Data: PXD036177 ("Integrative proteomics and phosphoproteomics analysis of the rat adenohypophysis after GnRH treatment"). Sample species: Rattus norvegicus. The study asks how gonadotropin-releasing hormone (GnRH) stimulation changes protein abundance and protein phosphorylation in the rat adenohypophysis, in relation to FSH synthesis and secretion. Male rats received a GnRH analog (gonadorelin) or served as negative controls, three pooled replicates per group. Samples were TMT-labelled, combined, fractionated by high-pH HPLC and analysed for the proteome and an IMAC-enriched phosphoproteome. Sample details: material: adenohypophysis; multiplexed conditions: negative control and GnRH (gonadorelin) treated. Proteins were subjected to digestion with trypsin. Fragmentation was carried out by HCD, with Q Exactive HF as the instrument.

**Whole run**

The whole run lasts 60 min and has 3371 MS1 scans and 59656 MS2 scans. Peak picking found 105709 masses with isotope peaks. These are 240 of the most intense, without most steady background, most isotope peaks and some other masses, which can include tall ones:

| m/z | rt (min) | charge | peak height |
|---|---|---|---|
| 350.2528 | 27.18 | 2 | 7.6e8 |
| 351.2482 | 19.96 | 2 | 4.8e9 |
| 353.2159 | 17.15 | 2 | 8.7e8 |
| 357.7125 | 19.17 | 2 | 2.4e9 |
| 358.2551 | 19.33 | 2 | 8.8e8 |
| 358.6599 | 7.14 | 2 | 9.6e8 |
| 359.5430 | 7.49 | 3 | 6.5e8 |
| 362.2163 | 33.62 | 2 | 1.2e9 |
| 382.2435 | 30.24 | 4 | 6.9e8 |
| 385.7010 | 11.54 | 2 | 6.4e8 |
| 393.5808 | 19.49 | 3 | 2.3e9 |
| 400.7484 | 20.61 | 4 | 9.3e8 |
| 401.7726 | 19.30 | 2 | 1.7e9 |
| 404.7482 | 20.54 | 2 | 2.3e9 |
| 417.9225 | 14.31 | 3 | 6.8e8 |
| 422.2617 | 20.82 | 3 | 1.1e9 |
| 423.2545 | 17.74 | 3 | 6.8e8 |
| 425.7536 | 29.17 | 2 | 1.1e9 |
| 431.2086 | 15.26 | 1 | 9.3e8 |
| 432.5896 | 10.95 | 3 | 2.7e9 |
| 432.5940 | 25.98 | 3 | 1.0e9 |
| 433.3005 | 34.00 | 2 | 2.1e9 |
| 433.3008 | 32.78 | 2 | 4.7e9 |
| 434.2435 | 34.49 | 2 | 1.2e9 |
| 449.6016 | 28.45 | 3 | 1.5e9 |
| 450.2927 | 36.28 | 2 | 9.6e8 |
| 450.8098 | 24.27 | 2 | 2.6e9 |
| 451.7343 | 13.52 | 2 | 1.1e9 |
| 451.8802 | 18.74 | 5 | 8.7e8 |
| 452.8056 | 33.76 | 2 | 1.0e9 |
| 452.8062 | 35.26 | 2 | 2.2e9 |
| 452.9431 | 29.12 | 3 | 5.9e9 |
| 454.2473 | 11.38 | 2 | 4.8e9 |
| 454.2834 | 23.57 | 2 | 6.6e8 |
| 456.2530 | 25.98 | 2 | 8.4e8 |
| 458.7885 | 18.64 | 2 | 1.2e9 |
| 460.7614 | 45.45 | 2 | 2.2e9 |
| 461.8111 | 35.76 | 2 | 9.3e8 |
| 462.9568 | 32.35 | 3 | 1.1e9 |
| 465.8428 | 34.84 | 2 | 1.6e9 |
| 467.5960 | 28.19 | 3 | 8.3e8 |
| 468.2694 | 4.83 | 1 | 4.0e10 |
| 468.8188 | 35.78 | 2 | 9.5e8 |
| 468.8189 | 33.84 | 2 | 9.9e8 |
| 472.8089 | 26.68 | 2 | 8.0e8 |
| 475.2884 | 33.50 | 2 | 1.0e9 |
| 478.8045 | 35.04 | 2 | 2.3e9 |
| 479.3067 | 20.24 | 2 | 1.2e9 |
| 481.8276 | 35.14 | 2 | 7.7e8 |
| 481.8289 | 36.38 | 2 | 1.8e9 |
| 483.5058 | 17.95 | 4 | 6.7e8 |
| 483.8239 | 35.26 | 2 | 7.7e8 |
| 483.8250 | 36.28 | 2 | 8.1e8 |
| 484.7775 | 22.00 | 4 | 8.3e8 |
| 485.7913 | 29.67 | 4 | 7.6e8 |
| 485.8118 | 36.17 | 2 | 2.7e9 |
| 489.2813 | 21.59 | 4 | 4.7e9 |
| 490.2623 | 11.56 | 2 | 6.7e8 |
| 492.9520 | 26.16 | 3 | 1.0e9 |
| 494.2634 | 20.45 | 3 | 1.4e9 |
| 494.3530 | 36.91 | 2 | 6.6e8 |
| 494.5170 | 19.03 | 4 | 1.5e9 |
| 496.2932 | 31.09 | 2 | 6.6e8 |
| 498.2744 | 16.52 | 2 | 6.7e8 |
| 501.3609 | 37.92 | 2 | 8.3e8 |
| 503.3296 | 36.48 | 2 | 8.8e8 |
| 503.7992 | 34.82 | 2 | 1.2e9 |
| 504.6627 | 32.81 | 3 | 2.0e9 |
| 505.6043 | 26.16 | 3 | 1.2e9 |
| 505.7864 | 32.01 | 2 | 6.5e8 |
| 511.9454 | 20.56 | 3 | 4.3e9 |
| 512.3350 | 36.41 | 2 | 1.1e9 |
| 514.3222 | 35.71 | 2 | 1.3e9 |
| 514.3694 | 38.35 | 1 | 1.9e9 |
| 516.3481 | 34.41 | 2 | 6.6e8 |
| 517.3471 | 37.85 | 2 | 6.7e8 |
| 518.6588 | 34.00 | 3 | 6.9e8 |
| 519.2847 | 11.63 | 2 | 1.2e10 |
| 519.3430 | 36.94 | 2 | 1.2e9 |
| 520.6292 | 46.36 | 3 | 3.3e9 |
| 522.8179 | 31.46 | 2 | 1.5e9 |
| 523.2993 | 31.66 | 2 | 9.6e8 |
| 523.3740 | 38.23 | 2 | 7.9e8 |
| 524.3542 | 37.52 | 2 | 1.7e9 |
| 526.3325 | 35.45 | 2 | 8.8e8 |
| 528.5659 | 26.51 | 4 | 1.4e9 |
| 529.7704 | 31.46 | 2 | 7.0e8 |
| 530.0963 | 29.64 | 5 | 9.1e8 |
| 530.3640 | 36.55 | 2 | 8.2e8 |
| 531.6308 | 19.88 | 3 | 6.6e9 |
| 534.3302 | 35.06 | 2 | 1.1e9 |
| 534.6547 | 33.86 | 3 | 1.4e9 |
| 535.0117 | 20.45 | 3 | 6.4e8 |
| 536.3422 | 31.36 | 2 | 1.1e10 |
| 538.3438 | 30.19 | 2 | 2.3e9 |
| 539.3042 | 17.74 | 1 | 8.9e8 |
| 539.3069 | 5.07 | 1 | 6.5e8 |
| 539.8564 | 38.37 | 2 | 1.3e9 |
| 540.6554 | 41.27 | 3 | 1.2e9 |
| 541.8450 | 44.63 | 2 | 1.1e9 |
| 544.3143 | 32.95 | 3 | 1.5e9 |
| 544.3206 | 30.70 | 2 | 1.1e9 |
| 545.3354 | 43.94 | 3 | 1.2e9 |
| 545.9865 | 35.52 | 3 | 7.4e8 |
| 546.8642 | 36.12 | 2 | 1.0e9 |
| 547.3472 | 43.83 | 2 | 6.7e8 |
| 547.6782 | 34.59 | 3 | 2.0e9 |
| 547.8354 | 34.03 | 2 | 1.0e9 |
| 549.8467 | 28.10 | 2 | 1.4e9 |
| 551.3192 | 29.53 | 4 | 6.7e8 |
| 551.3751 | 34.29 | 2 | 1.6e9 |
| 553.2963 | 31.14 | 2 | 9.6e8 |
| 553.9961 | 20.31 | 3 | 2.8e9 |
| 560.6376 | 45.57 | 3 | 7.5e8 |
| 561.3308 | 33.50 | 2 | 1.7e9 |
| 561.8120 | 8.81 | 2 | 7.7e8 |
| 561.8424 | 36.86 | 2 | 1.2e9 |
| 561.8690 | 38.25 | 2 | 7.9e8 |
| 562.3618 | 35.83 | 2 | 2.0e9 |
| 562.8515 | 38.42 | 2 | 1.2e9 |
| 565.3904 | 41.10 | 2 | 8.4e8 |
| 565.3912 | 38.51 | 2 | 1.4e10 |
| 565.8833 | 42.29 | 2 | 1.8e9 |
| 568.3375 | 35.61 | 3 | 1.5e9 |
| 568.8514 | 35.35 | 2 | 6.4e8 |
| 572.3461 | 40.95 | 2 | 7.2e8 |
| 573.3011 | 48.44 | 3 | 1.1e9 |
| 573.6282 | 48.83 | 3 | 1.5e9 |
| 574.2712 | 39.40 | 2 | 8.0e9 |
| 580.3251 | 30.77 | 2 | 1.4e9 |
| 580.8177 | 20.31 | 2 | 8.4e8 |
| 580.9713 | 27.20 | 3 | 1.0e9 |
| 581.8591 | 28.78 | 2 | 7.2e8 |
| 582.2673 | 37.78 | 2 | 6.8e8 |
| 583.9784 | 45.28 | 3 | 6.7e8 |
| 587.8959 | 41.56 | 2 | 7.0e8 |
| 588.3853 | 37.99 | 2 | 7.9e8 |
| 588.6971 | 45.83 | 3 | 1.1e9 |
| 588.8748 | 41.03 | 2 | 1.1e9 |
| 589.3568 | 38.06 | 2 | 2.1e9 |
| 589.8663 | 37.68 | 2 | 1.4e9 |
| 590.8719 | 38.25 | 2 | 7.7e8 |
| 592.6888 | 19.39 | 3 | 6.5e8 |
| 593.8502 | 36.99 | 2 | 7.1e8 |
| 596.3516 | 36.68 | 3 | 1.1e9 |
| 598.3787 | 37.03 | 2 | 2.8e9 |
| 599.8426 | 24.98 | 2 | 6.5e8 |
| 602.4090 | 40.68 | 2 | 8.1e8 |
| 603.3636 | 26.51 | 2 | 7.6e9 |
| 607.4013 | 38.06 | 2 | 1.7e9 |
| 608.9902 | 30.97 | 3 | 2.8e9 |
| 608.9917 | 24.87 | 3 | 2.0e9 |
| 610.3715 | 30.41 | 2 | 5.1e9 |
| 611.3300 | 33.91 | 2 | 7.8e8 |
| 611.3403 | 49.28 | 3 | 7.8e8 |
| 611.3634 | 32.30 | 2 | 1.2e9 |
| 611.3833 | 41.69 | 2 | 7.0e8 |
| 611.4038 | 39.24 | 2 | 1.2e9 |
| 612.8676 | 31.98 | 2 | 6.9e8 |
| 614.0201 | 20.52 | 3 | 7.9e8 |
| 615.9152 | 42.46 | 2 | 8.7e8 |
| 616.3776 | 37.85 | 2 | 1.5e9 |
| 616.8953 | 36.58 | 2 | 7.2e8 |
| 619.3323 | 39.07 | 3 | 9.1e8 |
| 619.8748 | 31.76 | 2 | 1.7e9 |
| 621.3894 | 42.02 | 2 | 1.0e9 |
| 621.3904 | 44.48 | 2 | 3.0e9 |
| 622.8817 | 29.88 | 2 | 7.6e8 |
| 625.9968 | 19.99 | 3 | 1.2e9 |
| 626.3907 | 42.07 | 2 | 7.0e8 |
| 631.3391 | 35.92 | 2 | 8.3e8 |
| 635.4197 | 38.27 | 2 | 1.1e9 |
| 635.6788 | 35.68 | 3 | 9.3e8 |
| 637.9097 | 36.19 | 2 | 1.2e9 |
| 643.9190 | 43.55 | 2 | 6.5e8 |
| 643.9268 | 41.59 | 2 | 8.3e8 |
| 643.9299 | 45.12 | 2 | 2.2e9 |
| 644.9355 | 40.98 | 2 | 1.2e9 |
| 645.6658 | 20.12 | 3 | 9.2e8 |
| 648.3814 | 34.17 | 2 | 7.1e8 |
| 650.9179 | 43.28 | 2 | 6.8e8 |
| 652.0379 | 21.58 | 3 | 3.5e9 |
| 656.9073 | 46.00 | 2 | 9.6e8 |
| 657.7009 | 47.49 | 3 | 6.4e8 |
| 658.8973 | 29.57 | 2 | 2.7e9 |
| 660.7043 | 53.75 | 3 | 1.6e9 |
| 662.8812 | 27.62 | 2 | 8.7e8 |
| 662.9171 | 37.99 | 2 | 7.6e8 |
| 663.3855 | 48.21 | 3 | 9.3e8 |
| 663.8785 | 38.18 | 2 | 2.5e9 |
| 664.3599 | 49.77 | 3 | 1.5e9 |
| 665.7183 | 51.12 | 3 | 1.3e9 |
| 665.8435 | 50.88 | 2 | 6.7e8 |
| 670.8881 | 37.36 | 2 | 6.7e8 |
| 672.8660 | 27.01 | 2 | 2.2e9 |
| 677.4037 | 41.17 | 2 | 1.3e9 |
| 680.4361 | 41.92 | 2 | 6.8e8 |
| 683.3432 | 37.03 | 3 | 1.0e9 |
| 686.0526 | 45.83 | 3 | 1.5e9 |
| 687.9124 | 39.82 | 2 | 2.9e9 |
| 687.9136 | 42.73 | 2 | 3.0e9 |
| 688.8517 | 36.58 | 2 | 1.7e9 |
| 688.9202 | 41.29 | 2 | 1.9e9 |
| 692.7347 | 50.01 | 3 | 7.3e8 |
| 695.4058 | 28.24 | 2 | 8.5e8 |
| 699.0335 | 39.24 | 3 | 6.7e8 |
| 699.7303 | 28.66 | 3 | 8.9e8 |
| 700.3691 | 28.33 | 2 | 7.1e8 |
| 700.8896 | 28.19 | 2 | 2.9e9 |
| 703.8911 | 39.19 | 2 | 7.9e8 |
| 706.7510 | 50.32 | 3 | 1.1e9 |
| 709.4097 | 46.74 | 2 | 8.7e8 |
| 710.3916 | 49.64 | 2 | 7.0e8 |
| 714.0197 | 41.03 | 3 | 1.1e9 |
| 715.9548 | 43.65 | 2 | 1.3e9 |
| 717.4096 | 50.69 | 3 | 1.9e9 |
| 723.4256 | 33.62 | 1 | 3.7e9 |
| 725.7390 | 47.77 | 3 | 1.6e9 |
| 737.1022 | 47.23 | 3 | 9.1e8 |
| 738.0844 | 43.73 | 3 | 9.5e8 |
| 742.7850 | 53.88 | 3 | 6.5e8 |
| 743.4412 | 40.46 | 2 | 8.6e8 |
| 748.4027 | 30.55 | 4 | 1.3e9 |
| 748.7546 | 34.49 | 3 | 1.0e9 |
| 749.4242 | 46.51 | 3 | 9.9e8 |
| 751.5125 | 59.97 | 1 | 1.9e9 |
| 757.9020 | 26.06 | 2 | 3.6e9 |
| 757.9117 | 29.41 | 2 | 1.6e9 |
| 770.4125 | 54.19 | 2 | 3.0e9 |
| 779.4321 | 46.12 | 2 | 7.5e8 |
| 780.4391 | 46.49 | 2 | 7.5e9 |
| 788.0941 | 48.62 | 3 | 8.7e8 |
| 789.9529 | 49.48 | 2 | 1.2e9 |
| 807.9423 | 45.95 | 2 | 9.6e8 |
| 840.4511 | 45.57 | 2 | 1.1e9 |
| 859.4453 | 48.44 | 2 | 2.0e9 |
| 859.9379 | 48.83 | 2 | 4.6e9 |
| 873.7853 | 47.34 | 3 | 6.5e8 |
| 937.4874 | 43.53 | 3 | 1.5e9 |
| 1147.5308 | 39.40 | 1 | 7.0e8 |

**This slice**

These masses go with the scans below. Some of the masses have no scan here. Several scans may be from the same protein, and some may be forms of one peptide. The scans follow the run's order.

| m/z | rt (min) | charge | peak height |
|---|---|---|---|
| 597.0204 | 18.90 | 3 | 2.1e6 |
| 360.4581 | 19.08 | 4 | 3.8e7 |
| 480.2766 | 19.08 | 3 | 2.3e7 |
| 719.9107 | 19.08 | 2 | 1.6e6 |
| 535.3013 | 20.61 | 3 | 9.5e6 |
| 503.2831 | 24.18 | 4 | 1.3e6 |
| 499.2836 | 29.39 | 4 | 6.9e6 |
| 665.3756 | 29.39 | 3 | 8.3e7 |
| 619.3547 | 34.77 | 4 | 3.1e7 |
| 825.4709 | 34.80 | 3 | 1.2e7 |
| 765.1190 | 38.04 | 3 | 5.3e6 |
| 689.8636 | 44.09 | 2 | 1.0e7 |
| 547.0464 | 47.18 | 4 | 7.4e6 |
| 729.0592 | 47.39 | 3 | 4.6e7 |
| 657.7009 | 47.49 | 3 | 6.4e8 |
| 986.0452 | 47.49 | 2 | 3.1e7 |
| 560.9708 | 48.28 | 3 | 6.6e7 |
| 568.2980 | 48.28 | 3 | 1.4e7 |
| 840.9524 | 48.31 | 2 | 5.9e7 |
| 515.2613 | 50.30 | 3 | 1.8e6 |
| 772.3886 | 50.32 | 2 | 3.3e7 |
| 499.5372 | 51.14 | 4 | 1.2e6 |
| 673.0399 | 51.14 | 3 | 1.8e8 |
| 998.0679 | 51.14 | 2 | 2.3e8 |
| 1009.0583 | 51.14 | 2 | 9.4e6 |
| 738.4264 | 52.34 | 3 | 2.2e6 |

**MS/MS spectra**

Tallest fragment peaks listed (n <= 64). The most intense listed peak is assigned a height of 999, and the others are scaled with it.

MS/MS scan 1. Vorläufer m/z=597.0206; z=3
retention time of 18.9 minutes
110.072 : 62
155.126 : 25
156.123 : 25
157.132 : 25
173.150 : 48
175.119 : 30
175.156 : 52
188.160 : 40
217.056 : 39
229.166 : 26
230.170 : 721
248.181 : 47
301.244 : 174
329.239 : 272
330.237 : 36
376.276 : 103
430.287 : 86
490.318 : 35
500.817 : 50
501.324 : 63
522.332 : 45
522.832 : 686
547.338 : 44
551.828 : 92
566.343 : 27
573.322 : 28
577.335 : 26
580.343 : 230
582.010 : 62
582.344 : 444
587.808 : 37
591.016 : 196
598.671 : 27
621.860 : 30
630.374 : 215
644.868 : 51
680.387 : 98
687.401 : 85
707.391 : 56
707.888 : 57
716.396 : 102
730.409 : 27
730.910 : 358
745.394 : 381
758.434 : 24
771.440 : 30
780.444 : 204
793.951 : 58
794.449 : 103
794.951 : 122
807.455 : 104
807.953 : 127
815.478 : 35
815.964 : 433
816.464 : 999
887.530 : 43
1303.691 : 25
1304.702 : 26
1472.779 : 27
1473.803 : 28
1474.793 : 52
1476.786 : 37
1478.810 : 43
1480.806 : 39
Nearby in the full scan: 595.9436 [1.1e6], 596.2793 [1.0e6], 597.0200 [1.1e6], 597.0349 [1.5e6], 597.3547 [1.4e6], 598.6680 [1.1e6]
Explained peaks:
whole tag: 230.170
a1: 301.244
b1: 329.239
y1: 376.276
b2: 430.287
y2: 490.318
b3: 501.324
y6++: 522.832
y3: 547.338
b6++: 551.828
b7++: 580.343
prec-H2O+++: 591.016
b8++: 621.860
y8++: 644.868
y9++: 680.387
y5: 687.401
b10++: 707.391
b10++ isotope: 707.888
y10++: 730.910
b5: 745.394
First choice: [TMT6plex]-VTAEDK[TMT6plex]GT[Dehydrated]GNK[TMT6plex]
Certainty: 90%
Source protein: Endoplasmic reticulum chaperone BiP (Hspa5, P06761)

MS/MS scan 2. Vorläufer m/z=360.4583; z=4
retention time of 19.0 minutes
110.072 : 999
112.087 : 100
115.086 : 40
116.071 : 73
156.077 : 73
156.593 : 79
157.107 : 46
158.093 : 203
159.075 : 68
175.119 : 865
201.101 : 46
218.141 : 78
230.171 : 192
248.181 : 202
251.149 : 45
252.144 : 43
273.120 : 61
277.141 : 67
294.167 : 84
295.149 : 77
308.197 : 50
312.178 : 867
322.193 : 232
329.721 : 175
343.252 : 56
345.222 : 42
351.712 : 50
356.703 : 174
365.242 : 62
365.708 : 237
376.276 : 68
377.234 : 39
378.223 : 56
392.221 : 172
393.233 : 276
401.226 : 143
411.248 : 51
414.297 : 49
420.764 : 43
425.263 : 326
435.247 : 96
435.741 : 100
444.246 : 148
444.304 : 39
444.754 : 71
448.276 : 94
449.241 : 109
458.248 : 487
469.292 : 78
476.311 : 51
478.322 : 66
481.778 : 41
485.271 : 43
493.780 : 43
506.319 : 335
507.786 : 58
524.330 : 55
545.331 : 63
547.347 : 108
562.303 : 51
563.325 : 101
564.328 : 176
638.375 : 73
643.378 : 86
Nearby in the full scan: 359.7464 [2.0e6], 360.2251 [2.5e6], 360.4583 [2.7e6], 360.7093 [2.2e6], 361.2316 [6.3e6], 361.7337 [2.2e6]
Explained peaks:
H immonium: 110.072
R-NH3 immonium: 112.087
y2++: 156.593
y1-H2O: 157.107
y1-NH3: 158.093
SA internal: 159.075
y1: 175.119
whole tag: 230.171
IH internal: 251.149
SAN internal: 273.120
y2-H2O: 294.167
y2-NH3: 295.149
y2: 312.178
b3++: 322.193
b4-H2O++: 356.703
a1: 365.242
b4++: 365.708
b5-H2O++: 392.221
b1: 393.233
b5++: 401.226
y3: 425.263
b6-H2O++: 449.241
b6++: 458.248
a2: 478.322
b2: 506.319
b7++: 507.786
y4: 524.330
b8++: 564.328
y5: 638.375
b3: 643.378
First choice: [TMT6plex]-YIHSANVLHR
Certainty: 99%
Source protein: Mitogen-activated protein kinase 1 (Mapk1, P63086) (or a close relative)

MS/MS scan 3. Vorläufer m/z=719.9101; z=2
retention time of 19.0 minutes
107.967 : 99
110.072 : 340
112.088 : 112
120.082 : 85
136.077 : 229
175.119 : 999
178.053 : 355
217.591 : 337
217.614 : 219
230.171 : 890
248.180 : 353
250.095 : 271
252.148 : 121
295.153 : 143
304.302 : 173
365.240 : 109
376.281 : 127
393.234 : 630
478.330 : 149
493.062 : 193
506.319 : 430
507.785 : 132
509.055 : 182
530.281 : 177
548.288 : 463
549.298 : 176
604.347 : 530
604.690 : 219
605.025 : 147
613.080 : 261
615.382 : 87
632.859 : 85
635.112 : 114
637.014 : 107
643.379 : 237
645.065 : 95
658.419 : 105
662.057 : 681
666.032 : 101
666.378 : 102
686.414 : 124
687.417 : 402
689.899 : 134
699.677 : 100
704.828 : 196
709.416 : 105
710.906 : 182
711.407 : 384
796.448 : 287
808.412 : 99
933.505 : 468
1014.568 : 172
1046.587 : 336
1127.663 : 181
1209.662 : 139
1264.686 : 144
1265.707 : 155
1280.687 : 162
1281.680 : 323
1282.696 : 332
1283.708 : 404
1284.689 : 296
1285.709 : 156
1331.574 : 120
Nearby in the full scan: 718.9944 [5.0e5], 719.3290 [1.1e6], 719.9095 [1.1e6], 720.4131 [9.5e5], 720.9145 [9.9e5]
Same neutral mass as scan 2, at another charge and at about the same time. The peaks in common include that scan's b1, b2, b3, b7++ and y1.
Explained peaks:
H immonium: 110.072
R-NH3 immonium: 112.088
Y immonium: 136.077
y1: 175.119
whole tag: 230.171
y2-NH3: 295.153
a1: 365.240
b1: 393.234
a2: 478.330
b2: 506.319
b7++: 507.785
a3: 615.382
b9++: 632.859
b3: 643.379
y6: 709.416
prec-H2O++: 710.906
prec-NH3++: 711.407
y7: 796.448
y8: 933.505
b7: 1014.568
y9: 1046.587
b8: 1127.663
b9: 1264.686
First choice: [TMT6plex]-YIHSANVLHR
Certainty: 99%
Source protein: Mitogen-activated protein kinase 1 (Mapk1, P63086) (or a close relative)

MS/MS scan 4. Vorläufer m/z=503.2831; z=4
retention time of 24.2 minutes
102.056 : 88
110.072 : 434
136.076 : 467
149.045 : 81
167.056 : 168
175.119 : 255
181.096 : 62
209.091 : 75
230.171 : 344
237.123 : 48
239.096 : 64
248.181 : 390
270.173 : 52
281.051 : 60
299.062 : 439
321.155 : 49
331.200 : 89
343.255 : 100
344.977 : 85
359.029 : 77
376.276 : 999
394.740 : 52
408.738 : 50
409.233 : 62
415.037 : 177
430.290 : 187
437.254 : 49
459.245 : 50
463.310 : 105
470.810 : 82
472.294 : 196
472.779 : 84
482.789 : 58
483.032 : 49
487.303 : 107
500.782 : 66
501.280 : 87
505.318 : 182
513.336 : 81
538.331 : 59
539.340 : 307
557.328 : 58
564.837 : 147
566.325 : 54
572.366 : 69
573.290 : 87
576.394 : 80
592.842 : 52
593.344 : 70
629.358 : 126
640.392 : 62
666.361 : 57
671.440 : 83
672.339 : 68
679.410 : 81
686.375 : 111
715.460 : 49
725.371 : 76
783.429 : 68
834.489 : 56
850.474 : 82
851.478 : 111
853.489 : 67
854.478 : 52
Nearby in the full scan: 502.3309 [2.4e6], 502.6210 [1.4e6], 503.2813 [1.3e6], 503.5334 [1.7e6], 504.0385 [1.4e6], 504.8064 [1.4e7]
Explained peaks:
E immonium: 102.056
whole tag: 230.171
b1: 343.255
y1: 376.276
b2: 430.290
y2-H2O: 487.303
y2: 505.318
b6++: 564.837
b7++: 629.358
First choice: [TMT6plex]-LSPEDK[TMT6plex]ETM[Oxidation]EK[TMT6plex]
Certainty: 99%
Source protein: Endoplasmic reticulum chaperone BiP (Hspa5, P06761)

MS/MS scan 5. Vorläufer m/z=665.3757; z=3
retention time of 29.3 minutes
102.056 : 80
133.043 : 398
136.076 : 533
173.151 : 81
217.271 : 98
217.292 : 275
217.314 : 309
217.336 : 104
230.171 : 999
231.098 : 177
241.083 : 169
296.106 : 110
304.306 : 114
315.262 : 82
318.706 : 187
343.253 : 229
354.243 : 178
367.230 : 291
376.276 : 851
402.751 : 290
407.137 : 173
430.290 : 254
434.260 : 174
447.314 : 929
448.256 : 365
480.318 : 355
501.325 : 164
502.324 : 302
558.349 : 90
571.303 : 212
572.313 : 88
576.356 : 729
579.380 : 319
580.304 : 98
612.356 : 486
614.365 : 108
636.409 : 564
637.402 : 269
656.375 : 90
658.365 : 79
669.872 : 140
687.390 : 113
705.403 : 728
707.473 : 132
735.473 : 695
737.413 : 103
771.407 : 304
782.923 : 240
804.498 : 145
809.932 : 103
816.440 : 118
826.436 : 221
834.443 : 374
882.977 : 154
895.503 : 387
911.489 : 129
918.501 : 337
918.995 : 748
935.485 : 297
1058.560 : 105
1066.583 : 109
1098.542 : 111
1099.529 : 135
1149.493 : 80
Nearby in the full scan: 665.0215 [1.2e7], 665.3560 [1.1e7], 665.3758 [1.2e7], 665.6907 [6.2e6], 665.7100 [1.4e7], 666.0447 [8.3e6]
Against scan 4, this peptide measures about 16.00 Da lighter. Shared peaks include that scan's b1, b2 and y1.
Explained peaks:
E immonium: 102.056
whole tag: 230.171
a1: 315.262
b1: 343.253
y1: 376.276
b2: 430.290
y6++: 612.356
b4: 656.375
y7++: 669.872
y4: 737.413
b5: 771.407
y9++: 782.923
b10++: 809.932
y10++: 826.436
First choice: [TMT6plex]-LSPEDK[TMT6plex]ETMEK[TMT6plex]
Certainty: 99%
Source protein: Endoplasmic reticulum chaperone BiP (Hspa5, P06761)
Probably co-isolated: [TMT6plex]-HLVGVC[Carbamidomethyl]YTEEEAK[TMT6plex] [z=3] - y2 447.314, b2 480.318, y3 576.356, b3 579.380, b4 636.409, y4 705.403, b5 735.473, y5 834.443, b6 895.503, y6 935.485

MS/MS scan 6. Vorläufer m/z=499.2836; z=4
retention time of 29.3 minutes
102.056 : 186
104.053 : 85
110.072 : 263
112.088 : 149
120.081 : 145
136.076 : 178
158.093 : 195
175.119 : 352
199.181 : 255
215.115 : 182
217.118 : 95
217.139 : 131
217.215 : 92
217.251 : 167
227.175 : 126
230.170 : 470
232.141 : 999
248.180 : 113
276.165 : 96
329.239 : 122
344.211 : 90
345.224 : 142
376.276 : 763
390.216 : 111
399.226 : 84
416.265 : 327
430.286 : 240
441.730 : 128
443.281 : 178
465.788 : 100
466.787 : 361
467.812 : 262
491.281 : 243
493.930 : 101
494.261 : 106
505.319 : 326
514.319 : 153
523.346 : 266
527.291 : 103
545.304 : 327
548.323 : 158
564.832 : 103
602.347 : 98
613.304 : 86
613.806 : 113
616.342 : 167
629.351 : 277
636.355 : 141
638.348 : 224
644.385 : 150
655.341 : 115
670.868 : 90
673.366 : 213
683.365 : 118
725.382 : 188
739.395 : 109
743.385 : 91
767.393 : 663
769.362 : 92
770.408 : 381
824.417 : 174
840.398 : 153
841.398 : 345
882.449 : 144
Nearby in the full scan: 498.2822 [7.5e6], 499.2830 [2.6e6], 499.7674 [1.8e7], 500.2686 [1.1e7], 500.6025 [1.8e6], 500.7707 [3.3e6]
Against scan 4, the neutral mass is about 16.00 Da lighter. Shared peaks include scan 4's b2, b6++, b7++, y1 and y2.
Explained peaks:
E immonium: 102.056
M immonium: 104.053
whole tag: 230.170
y1: 376.276
b2: 430.286
y2: 505.319
b6++: 564.832
b7++: 629.351
y3: 636.355
b8-H2O++: 670.868
y8-H2O++: 725.382
First choice: [TMT6plex]-LSPEDK[TMT6plex]ETMEK[TMT6plex]
Certainty: 99%
Source protein: Endoplasmic reticulum chaperone BiP (Hspa5, P06761)

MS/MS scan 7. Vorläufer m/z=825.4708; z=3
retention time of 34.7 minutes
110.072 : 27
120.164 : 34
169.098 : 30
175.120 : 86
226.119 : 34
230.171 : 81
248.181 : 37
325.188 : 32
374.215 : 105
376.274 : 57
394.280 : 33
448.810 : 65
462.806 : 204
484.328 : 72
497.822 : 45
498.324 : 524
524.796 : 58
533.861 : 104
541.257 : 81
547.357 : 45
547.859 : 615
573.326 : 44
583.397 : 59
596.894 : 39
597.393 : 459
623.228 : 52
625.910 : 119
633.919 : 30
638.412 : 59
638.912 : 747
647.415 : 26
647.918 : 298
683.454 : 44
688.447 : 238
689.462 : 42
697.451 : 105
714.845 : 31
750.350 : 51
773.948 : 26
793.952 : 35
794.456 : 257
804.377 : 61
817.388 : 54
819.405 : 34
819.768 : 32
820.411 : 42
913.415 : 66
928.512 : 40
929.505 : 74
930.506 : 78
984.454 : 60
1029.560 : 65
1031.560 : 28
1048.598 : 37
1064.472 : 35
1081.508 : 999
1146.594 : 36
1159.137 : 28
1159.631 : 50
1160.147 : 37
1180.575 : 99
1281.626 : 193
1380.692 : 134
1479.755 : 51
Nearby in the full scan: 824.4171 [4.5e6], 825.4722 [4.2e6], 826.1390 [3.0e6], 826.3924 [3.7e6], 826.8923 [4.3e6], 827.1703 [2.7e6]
Explained peaks:
H immonium: 110.072
PA internal: 169.098
y1: 175.120
whole tag: 230.171
y3: 374.215
b3++: 394.280
b4++: 462.806
b5++: 498.324
y9++: 541.257
b6++: 547.859
b7++: 597.393
b8-H2O++: 638.912
b8++: 647.918
b9-H2O++: 688.447
b9++: 697.451
y6: 750.350
y7: 913.415
y8: 984.454
y9-NH3: 1064.472
y9: 1081.508
y10: 1180.575
y11: 1281.626
y12: 1380.692
y13: 1479.755
First choice: [TMT6plex]-K[TMT6plex]VTHAVVTVPAYFNDAQR
Certainty: 99%
Source protein: Endoplasmic reticulum chaperone BiP (Hspa5, P06761)

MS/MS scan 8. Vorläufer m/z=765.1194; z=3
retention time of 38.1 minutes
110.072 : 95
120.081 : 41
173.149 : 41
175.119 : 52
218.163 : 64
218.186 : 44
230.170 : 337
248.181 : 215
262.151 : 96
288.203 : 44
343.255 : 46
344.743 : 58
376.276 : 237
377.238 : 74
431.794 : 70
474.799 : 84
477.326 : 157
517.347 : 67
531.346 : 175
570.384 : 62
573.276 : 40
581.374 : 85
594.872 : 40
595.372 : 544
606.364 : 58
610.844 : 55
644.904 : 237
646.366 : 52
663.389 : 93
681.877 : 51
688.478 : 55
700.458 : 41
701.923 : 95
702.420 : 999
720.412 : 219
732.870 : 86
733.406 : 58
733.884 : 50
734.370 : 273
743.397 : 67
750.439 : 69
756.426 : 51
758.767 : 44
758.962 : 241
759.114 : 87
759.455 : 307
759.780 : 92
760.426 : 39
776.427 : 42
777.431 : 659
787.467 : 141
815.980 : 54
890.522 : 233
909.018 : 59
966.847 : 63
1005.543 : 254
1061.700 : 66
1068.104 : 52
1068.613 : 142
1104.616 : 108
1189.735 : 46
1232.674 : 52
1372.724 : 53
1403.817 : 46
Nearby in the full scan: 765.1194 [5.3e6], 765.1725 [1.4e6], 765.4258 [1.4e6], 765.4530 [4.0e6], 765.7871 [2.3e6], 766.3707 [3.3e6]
Explained peaks:
whole tag: 230.170
b2++: 344.743
y1: 376.276
b4++: 474.799
y2: 477.326
b5++: 531.346
b6++: 595.372
y3: 606.364
b7++: 644.904
y4-NH3: 646.366
y4: 663.389
b2: 688.478
b8++: 702.420
y5: 720.412
b9-NH3++: 750.439
b9++: 758.962
prec-H2O+++: 759.114
prec-NH3+++: 759.455
y6: 777.431
b10++: 787.467
b11++: 815.980
y7: 890.522
b13++: 909.018
y8: 1005.543
y9: 1104.616
b6: 1189.735
y10: 1232.674
b8: 1403.817
First choice: [TMT6plex]-TK[TMT6plex]PYIQVDIGGGQ[Deamidated]TK[TMT6plex]
Certainty: 98%
Source protein: Endoplasmic reticulum chaperone BiP (Hspa5, P06761)

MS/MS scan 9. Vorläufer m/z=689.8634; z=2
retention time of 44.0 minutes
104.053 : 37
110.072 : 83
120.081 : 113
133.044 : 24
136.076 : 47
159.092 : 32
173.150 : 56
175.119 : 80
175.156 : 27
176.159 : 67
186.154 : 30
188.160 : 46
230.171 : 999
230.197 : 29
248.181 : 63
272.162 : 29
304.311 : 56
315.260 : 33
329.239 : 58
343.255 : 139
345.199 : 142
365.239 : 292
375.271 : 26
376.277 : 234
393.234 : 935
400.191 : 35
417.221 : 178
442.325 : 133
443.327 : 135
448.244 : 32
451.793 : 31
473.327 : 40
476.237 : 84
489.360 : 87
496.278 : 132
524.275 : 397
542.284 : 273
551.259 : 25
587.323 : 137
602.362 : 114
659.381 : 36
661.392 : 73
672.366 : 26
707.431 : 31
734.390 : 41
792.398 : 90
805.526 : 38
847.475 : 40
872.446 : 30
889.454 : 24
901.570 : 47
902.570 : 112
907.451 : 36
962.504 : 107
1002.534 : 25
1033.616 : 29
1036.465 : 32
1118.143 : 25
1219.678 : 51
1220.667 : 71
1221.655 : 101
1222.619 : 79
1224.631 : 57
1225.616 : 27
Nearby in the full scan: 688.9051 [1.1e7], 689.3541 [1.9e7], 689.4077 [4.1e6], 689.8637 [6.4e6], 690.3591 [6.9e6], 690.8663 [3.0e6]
Explained peaks:
F immonium: 120.081
y1: 175.119
whole tag: 230.171
a1: 315.260
b1: 343.255
y3-NH3: 400.191
y3: 417.221
b3: 587.323
b4: 734.390
y6: 792.398
b5: 847.475
b6: 962.504
y8: 1036.465
First choice: [TMT6plex]-LEDFLDNQR
Certainty: 99%
Source protein: Serine/threonine-protein kinase N2 (Pkn2, O08874)

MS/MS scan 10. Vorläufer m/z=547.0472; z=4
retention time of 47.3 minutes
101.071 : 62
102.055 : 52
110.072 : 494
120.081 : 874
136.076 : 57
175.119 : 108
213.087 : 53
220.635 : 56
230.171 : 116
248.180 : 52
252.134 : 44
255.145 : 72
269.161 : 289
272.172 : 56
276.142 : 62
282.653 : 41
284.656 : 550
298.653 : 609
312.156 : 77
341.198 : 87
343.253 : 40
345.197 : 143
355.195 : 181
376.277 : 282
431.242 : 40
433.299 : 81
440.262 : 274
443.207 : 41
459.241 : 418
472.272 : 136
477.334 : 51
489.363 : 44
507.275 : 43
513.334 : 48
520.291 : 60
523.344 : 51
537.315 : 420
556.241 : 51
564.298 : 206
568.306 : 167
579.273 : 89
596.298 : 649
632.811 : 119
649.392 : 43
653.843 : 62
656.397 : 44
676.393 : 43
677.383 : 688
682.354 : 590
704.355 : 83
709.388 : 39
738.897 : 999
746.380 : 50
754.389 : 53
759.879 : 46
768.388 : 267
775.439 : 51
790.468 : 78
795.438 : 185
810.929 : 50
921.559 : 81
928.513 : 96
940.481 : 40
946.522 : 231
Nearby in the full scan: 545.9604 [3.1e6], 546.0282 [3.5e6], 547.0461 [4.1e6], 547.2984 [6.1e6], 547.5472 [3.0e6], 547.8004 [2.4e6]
Explained peaks:
H immonium: 110.072
F immonium: 120.081
y1: 175.119
y4++: 220.635
whole tag: 230.171
y2-NH3: 255.145
y5++: 269.161
y2: 272.172
b3++: 298.653
b1: 345.197
b4++: 355.195
a2: 431.242
y4: 440.262
b2: 459.241
y5-NH3: 520.291
y5: 537.315
a3: 568.306
b3-NH3: 579.273
b3: 596.298
b9++: 632.811
y12++: 653.843
y13++: 682.354
b4: 709.388
y14++: 738.897
b12-NH3++: 759.879
b12++: 768.388
y15++: 795.438
y9: 921.559
First choice: [TMT6plex]-DNHLLGTFDLTGIPPAPR + a sodium ion in place of a proton (+21.982 Da) (site open)
Certainty: 90%
Source protein: Endoplasmic reticulum chaperone BiP (Hspa5, P06761)

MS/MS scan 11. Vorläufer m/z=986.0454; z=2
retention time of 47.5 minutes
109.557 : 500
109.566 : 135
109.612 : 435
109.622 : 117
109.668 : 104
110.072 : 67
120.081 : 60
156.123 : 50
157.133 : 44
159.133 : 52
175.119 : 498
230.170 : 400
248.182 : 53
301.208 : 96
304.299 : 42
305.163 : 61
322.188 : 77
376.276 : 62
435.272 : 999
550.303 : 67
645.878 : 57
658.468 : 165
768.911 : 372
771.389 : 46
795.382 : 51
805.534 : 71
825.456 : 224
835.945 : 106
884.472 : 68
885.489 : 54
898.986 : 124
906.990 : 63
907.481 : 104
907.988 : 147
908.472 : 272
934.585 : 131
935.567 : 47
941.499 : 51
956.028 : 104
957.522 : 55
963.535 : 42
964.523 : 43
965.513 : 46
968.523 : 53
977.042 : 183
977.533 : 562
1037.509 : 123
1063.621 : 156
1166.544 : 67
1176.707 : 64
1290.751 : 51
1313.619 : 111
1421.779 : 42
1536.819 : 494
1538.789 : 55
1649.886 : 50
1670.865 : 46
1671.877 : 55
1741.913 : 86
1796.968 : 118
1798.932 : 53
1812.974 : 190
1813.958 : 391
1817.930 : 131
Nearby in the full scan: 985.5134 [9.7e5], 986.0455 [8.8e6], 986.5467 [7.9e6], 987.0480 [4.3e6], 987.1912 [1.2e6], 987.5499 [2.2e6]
Explained peaks:
F immonium: 120.081
y1: 175.119
whole tag: 230.170
b1: 301.208
y2-NH3: 305.163
y2: 322.188
y3: 435.272
y4: 550.303
b7++: 645.878
b2: 658.468
b9++: 768.911
y6: 795.382
b3: 805.534
b10++: 825.456
y11++: 835.945
b11++: 898.986
y7: 908.472
b4: 934.585
prec-H2O++: 977.042
prec-NH3++: 977.533
y8: 1037.509
b5: 1063.621
y9: 1166.544
b6: 1176.707
b7: 1290.751
y10: 1313.619
b8: 1421.779
b9: 1536.819
b10: 1649.886
y11: 1670.865
y11 isotope: 1671.877
b11: 1796.968
First choice: [TMT6plex]-AK[TMT6plex]FEELNMDLFR
Certainty: 99%
Source protein: Endoplasmic reticulum chaperone BiP (Hspa5, P06761)

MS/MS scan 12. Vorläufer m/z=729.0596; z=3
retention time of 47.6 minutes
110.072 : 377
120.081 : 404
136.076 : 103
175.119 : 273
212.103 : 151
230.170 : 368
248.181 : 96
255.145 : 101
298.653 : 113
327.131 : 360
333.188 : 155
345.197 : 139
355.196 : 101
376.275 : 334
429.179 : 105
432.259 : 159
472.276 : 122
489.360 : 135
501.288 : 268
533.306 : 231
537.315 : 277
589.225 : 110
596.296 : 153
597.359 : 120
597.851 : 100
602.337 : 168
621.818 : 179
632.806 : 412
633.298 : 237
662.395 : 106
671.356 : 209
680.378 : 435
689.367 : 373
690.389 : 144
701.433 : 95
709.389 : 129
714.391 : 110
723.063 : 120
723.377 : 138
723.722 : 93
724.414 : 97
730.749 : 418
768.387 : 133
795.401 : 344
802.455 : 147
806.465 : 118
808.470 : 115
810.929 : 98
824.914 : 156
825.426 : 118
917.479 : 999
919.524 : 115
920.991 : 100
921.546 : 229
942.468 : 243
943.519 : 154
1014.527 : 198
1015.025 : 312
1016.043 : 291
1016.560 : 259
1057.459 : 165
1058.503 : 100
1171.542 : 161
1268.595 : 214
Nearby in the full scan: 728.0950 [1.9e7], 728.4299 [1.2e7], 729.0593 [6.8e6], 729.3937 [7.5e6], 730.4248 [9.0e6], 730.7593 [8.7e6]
Explained peaks:
H immonium: 110.072
F immonium: 120.081
y1: 175.119
whole tag: 230.170
y2-NH3: 255.145
b3++: 298.653
b1: 345.197
b4++: 355.196
y5: 537.315
b3: 596.296
b9++: 632.806
y7-NH3: 690.389
b4: 709.389
prec-H2O+++: 723.063
prec-NH3+++: 723.377
b12++: 768.387
y8: 808.470
y17++: 920.991
y9: 921.546
First choice: [TMT6plex]-DNHLLGTFDLTGIPPAPR with a sodium ion in place of a proton (+21.982 Da) (unlocalised)
Certainty: 40%
Source protein: Endoplasmic reticulum chaperone BiP (Hspa5, P06761), if the peptide is right

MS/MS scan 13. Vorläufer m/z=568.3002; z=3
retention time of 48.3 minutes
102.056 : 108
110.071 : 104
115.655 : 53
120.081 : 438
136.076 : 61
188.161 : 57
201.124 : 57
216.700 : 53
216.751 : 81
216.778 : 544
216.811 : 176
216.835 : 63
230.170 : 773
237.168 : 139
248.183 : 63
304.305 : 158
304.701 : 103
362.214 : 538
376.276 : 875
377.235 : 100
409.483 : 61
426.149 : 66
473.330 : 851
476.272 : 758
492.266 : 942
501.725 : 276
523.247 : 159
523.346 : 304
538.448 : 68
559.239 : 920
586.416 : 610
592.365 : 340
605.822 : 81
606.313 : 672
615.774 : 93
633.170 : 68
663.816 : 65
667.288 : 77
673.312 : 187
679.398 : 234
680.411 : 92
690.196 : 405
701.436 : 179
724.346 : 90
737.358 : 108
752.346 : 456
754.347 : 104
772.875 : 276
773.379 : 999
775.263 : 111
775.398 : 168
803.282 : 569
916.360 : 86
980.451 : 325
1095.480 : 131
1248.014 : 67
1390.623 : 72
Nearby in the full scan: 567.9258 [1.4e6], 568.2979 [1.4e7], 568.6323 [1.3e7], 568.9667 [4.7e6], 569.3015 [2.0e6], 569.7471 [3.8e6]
Explained peaks:
E immonium: 102.056
F immonium: 120.081
whole tag: 230.170
y2++: 237.168
y4++: 362.214
y1: 376.276
b1: 377.235
y2: 473.330
y6++: 476.272
b2: 492.266
y3: 586.416
y8++: 606.313
y9++: 663.816
b4: 752.346
b6: 980.451
First choice: [TMT6plex]-FDMELDDLPK[TMT6plex] plus a sodium ion in place of a proton (+21.982 Da), site not determined
Certainty: 90%
Source protein: Mitogen-activated protein kinase 1 (Mapk1, P63086) (or a close relative)

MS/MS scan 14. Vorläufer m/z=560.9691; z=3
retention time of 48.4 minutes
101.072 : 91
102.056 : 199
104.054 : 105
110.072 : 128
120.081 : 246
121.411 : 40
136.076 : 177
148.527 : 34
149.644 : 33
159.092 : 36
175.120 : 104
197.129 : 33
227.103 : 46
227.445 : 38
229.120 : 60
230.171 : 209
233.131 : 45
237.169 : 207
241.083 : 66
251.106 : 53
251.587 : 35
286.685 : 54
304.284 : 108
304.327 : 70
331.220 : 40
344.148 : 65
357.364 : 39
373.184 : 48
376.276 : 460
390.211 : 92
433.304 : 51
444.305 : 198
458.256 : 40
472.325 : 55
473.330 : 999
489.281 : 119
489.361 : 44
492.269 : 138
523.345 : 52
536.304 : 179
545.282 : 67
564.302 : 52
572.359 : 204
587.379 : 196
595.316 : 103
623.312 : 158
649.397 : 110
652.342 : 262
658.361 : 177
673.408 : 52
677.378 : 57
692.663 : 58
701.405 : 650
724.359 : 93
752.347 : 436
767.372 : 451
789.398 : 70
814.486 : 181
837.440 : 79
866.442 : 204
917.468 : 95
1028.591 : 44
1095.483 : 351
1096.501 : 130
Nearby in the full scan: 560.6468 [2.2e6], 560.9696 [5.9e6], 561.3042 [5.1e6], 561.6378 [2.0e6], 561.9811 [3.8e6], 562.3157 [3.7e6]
Against scan 13, the neutral mass is about 21.99 Da lighter. The peaks in common include that scan's b2, b4, y1, y2 and y2++. Moved by the same mass, divided by the ion's charge: scan 13's y8++ to 595.316.
Explained peaks:
E immonium: 102.056
M immonium: 104.054
F immonium: 120.081
whole tag: 230.171
y2++: 237.169
LDD internal: 344.148
y1: 376.276
y2: 473.330
b2: 492.269
y8++: 595.316
b3: 623.312
a4: 724.359
b4: 752.347
b7: 1095.483
First choice: [TMT6plex]-FDMELDDLPK[TMT6plex]
Certainty: 95%
Source protein: Mitogen-activated protein kinase 1 (Mapk1, P63086) (or a close relative)
Probably co-isolated: [TMT6plex]-GEELMQILC[Carbamidomethyl]K[TMT6plex] [z=3] - y2 536.304, b3 545.282, b4 658.361, b5 789.398, b6 917.468

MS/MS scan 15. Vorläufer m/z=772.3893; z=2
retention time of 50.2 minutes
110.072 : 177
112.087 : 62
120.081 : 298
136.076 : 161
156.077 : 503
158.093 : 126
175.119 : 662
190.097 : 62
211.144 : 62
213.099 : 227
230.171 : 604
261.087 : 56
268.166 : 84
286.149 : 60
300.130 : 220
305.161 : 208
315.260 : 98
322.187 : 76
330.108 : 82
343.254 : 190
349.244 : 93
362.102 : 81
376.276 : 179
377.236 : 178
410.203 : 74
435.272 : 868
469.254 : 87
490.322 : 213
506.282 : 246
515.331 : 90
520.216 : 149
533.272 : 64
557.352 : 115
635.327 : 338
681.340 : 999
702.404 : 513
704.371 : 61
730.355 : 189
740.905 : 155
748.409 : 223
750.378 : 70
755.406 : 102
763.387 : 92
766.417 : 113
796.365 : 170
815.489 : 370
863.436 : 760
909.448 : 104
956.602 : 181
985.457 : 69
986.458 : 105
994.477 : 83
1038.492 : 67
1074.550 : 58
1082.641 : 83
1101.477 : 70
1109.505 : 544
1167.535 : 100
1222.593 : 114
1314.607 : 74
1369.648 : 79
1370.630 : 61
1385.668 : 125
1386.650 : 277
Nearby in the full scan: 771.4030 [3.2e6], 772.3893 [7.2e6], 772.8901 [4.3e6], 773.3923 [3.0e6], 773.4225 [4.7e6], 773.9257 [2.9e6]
Compared with scan 11, the neutral mass is about 427.31 Da lighter. Recurring here: that scan's y1, y2 and y3. Moved by the same mass: that scan's b7 to 863.436 (b5 here), b8 to 994.477 (b6 here), b9 to 1109.505 (b7 here), b10 to 1222.593 (b8 here), b11 to 1369.648 (b9 here).
Explained peaks:
R-NH3 immonium: 112.087
F immonium: 120.081
y1-NH3: 158.093
y1: 175.119
whole tag: 230.171
y2-NH3: 305.161
y2: 322.187
a1: 349.244
N[Deamidated]MD internal: 362.102
b1: 377.236
y3: 435.272
b2: 506.282
y4-NH3: 533.272
b3: 635.327
y5: 681.340
b4: 748.409
prec-H2O++: 763.387
y6: 796.365
b5: 863.436
y7: 909.448
b6: 994.477
y8: 1038.492
b7: 1109.505
y9: 1167.535
b8: 1222.593
b9: 1369.648
First choice: [TMT6plex]-FEELN[Deamidated]MDLFR
Certainty: 99%
Source protein: Endoplasmic reticulum chaperone BiP (Hspa5, P06761)

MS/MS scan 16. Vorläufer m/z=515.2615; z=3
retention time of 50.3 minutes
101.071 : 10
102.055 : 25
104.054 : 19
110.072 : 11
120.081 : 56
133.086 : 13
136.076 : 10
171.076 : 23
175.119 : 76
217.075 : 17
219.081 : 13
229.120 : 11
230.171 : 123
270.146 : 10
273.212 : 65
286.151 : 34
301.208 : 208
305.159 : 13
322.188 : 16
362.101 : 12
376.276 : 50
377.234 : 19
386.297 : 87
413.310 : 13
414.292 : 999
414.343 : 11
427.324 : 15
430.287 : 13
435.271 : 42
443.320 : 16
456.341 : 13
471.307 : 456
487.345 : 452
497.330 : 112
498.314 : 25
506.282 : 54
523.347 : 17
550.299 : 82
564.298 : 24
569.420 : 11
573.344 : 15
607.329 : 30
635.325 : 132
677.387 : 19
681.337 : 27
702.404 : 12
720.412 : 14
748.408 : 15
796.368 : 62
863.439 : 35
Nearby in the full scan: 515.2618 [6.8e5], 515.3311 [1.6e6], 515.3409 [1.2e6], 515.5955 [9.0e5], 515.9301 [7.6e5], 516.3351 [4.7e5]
The same neutral mass as scan 15, at another charge and at about the same time. The peaks in common include that scan's b3, b4, b5, y1, y2, y3, y5 and y6.
Explained peaks:
E immonium: 102.055
M immonium: 104.054
F immonium: 120.081
y1: 175.119
whole tag: 230.171
y2-NH3: 305.159
y2: 322.188
y3: 435.271
b2: 506.282
y4: 550.299
a3: 607.329
b3: 635.325
y5: 681.337
a4: 720.412
b4: 748.408
y6: 796.368
b5: 863.439
First choice: [TMT6plex]-FEELN[Deamidated]MDLFR
Certainty: 99%
Source protein: Endoplasmic reticulum chaperone BiP (Hspa5, P06761)

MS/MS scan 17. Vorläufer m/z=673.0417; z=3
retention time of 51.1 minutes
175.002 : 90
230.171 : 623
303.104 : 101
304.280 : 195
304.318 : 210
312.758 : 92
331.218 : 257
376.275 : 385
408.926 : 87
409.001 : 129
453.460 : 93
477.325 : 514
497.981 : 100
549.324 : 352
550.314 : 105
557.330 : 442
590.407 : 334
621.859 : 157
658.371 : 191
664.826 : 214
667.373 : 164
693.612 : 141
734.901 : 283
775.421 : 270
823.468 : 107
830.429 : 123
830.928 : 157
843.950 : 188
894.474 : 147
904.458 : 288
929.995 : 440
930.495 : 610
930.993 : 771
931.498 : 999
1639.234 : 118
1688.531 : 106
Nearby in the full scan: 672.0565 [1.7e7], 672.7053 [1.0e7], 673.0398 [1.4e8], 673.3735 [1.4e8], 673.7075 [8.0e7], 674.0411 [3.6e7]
Explained peaks: no ion series assigned
First choice: no confident match

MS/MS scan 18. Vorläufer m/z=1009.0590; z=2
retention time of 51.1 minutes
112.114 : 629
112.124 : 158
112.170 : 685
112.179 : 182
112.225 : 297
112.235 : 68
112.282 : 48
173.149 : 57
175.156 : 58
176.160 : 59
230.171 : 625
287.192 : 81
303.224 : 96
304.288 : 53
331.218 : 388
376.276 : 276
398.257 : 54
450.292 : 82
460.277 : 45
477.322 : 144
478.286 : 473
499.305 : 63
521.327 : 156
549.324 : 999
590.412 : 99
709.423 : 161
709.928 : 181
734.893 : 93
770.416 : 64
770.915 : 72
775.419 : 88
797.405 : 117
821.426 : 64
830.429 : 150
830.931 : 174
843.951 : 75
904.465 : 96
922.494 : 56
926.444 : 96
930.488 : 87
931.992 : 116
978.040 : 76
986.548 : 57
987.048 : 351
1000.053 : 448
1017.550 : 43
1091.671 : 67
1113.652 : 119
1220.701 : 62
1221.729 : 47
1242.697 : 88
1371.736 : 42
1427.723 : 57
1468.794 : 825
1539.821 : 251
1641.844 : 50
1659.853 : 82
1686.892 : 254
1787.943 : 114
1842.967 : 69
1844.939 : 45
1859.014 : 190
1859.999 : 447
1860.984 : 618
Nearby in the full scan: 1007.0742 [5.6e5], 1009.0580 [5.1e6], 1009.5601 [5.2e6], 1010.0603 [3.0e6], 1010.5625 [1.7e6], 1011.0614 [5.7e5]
Explained peaks:
whole tag: 230.171
a1: 303.224
b1: 331.218
y1: 376.276
a2: 450.292
b2-H2O: 460.277
y2: 477.322
b2: 478.286
a3: 521.327
b3: 549.324
y3: 590.412
y11++: 734.893
y12++: 770.416
y12++ isotope: 770.915
b5: 797.405
y13++: 843.951
b6: 926.444
prec-H2O++: 1000.053
y8: 1091.671
y9: 1220.701
y10: 1371.736
b11: 1427.723
y11: 1468.794
y12: 1539.821
b13: 1641.844
y13: 1686.892
First choice: [TMT6plex]-TFAPEEISAMVLTK[TMT6plex] with a sodium ion in place of a proton (+21.982 Da); the site is not settled
Certainty: 90%
Source protein: Endoplasmic reticulum chaperone BiP (Hspa5, P06761)

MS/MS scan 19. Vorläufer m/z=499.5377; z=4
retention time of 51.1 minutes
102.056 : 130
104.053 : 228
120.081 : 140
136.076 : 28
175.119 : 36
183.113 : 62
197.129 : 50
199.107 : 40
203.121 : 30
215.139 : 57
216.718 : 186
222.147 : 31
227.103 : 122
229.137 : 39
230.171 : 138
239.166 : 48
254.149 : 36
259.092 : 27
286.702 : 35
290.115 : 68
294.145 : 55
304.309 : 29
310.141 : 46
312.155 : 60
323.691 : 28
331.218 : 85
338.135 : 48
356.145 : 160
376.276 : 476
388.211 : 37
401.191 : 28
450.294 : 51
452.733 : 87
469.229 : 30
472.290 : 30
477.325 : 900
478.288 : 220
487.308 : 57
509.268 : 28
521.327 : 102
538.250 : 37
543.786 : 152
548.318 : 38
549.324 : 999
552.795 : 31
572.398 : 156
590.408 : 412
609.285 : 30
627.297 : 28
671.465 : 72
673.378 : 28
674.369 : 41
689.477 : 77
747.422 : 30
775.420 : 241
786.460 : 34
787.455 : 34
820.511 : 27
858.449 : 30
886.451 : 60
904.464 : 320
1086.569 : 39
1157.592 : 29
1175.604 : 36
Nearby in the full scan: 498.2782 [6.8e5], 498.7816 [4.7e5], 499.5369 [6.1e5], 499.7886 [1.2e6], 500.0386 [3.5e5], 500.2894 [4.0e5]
Compared with scan 18, this peptide measures about 21.98 Da lighter. Recurring here: scan 18's b1, b2, b3, y1, y2 and y3. Moved by the same mass: scan 18's b5 to 775.420, b6 to 904.464.
Explained peaks:
E immonium: 102.056
M immonium: 104.053
F immonium: 120.081
LT-H2O internal: 197.129
PE-CO internal: 199.107
LT internal: 215.139
PE internal: 227.103
whole tag: 230.171
y2++: 239.166
EE internal: 259.092
y3-H2O++: 286.702
SAM internal: 290.115
b1: 331.218
PEE-H2O internal: 338.135
PEE internal: 356.145
y1: 376.276
a2: 450.294
PEEI internal: 469.229
y2: 477.325
b2: 478.288
a3: 521.327
b3: 549.324
y3-H2O: 572.398
y3: 590.408
PEEISA internal: 627.297
y4-H2O: 671.465
y4: 689.477
a5: 747.422
b5: 775.420
y5: 820.511
b6-H2O: 886.451
b6: 904.464
b8-H2O: 1086.569
First choice: [TMT6plex]-TFAPEEISAMVLTK[TMT6plex]
Certainty: 99%
Source protein: Endoplasmic reticulum chaperone BiP (Hspa5, P06761)

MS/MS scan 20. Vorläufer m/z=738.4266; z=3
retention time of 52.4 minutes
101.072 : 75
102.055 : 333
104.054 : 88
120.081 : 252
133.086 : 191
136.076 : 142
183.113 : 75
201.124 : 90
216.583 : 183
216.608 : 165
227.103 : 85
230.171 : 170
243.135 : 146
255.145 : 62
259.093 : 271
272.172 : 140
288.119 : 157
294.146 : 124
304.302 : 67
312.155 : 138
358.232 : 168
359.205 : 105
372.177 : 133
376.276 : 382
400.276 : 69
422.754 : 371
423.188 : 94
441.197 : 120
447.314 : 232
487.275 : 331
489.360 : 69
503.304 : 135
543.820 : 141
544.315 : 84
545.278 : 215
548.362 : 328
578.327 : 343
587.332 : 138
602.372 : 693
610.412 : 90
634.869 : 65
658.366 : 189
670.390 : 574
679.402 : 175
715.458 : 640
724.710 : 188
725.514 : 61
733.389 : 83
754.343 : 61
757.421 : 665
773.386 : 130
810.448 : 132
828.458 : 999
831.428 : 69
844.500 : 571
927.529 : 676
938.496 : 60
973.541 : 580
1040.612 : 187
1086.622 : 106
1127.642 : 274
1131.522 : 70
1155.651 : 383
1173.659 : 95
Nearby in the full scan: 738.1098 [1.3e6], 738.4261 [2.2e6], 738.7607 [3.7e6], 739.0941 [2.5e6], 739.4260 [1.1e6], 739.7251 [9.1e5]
Explained peaks:
E immonium: 102.055
LS-H2O internal: 183.113
LS internal: 201.124
whole tag: 230.171
IE internal: 243.135
y2-NH3: 255.145
EE internal: 259.093
y2: 272.172
y3: 359.205
IEE internal: 372.177
b3: 503.304
b4: 602.372
y6: 670.390
b5: 715.458
y7: 757.421
y8-H2O: 810.448
y8: 828.458
b6: 844.500
y9: 927.529
b7: 973.541
y10: 1040.612
b8: 1086.622
y11: 1127.642
b9-H2O: 1155.651
b9: 1173.659
First choice: [TMT6plex]-SSVVIEELSLVASPTLSPR
Certainty: 99%
Source protein: Serine/threonine-protein kinase N2 (Pkn2, O08874)

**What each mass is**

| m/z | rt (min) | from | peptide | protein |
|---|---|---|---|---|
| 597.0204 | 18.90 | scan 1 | [TMT6plex]-VTAEDK[TMT6plex]GT[Dehydrated]GNK[TMT6plex] | Hspa5 |
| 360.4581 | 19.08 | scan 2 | [TMT6plex]-YIHSANVLHR | Mapk1 (or a close relative) |
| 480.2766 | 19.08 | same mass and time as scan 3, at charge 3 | [TMT6plex]-YIHSANVLHR | Mapk1 (or a close relative) |
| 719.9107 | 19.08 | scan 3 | [TMT6plex]-YIHSANVLHR | Mapk1 (or a close relative) |
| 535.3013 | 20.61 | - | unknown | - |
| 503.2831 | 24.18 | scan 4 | [TMT6plex]-LSPEDK[TMT6plex]ETM[Oxidation]EK[TMT6plex] | Hspa5 |
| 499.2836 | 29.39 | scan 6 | [TMT6plex]-LSPEDK[TMT6plex]ETMEK[TMT6plex] | Hspa5 |
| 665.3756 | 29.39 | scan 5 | [TMT6plex]-LSPEDK[TMT6plex]ETMEK[TMT6plex] | Hspa5 |
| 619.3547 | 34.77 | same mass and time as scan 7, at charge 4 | [TMT6plex]-K[TMT6plex]VTHAVVTVPAYFNDAQR | Hspa5 |
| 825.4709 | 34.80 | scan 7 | [TMT6plex]-K[TMT6plex]VTHAVVTVPAYFNDAQR | Hspa5 |
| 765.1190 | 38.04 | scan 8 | [TMT6plex]-TK[TMT6plex]PYIQVDIGGGQ[Deamidated]TK[TMT6plex] | Hspa5 |
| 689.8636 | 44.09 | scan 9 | [TMT6plex]-LEDFLDNQR | Pkn2 |
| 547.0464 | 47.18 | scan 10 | [TMT6plex]-DNHLLGTFDLTGIPPAPR with a sodium ion in place of a proton (+21.982 Da) (unlocalised) | Hspa5 |
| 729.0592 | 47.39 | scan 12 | [TMT6plex]-DNHLLGTFDLTGIPPAPR and a sodium ion in place of a proton (+21.982 Da), position not fixed by the fragments (only a guess) | Hspa5, if the peptide is right |
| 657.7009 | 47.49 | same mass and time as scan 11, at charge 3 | [TMT6plex]-AK[TMT6plex]FEELNMDLFR | Hspa5 |
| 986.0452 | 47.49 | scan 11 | [TMT6plex]-AK[TMT6plex]FEELNMDLFR | Hspa5 |
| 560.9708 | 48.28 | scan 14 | [TMT6plex]-FDMELDDLPK[TMT6plex] | Mapk1 (or a close relative) |
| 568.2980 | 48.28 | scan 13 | [TMT6plex]-FDMELDDLPK[TMT6plex], carrying a sodium ion in place of a proton (+21.982 Da) at an undetermined site | Mapk1 (or a close relative) |
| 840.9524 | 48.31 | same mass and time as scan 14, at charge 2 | [TMT6plex]-FDMELDDLPK[TMT6plex] | Mapk1 (or a close relative) |
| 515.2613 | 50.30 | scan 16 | [TMT6plex]-FEELN[Deamidated]MDLFR | Hspa5 |
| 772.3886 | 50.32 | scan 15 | [TMT6plex]-FEELN[Deamidated]MDLFR | Hspa5 |
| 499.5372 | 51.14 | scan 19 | [TMT6plex]-TFAPEEISAMVLTK[TMT6plex] | Hspa5 |
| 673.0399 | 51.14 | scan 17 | unknown | - |
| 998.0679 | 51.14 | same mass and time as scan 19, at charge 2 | [TMT6plex]-TFAPEEISAMVLTK[TMT6plex] | Hspa5 |
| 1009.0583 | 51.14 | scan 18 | [TMT6plex]-TFAPEEISAMVLTK[TMT6plex] plus a sodium ion in place of a proton (+21.982 Da), site not determined | Hspa5 |
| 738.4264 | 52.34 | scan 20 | [TMT6plex]-SSVVIEELSLVASPTLSPR | Pkn2 |

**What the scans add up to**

- Scans 1, 4, 5, 6, 7, 8, 10, 11, 15, 16, 18 and 19: 8 peptides of Endoplasmic reticulum chaperone BiP (Hspa5, P06761). These scans cover residues 124-152, 164-181, 325-336, 475-492, 511-521 and 586-596 of its 654 residues. Scan 12 may belong here too.
- Scans 2, 3, 13 and 14: 2 peptides of Mitogen-activated protein kinase 1 (Mapk1, P63086). These scans cover residues 137-146 and 329-338 of its 358 residues. Each could also come from a close relative.
- Scans 9 and 20: 2 peptides of Serine/threonine-protein kinase N2 (Pkn2, O08874). These scans cover residues 291-309 and 452-460 of its 985 residues.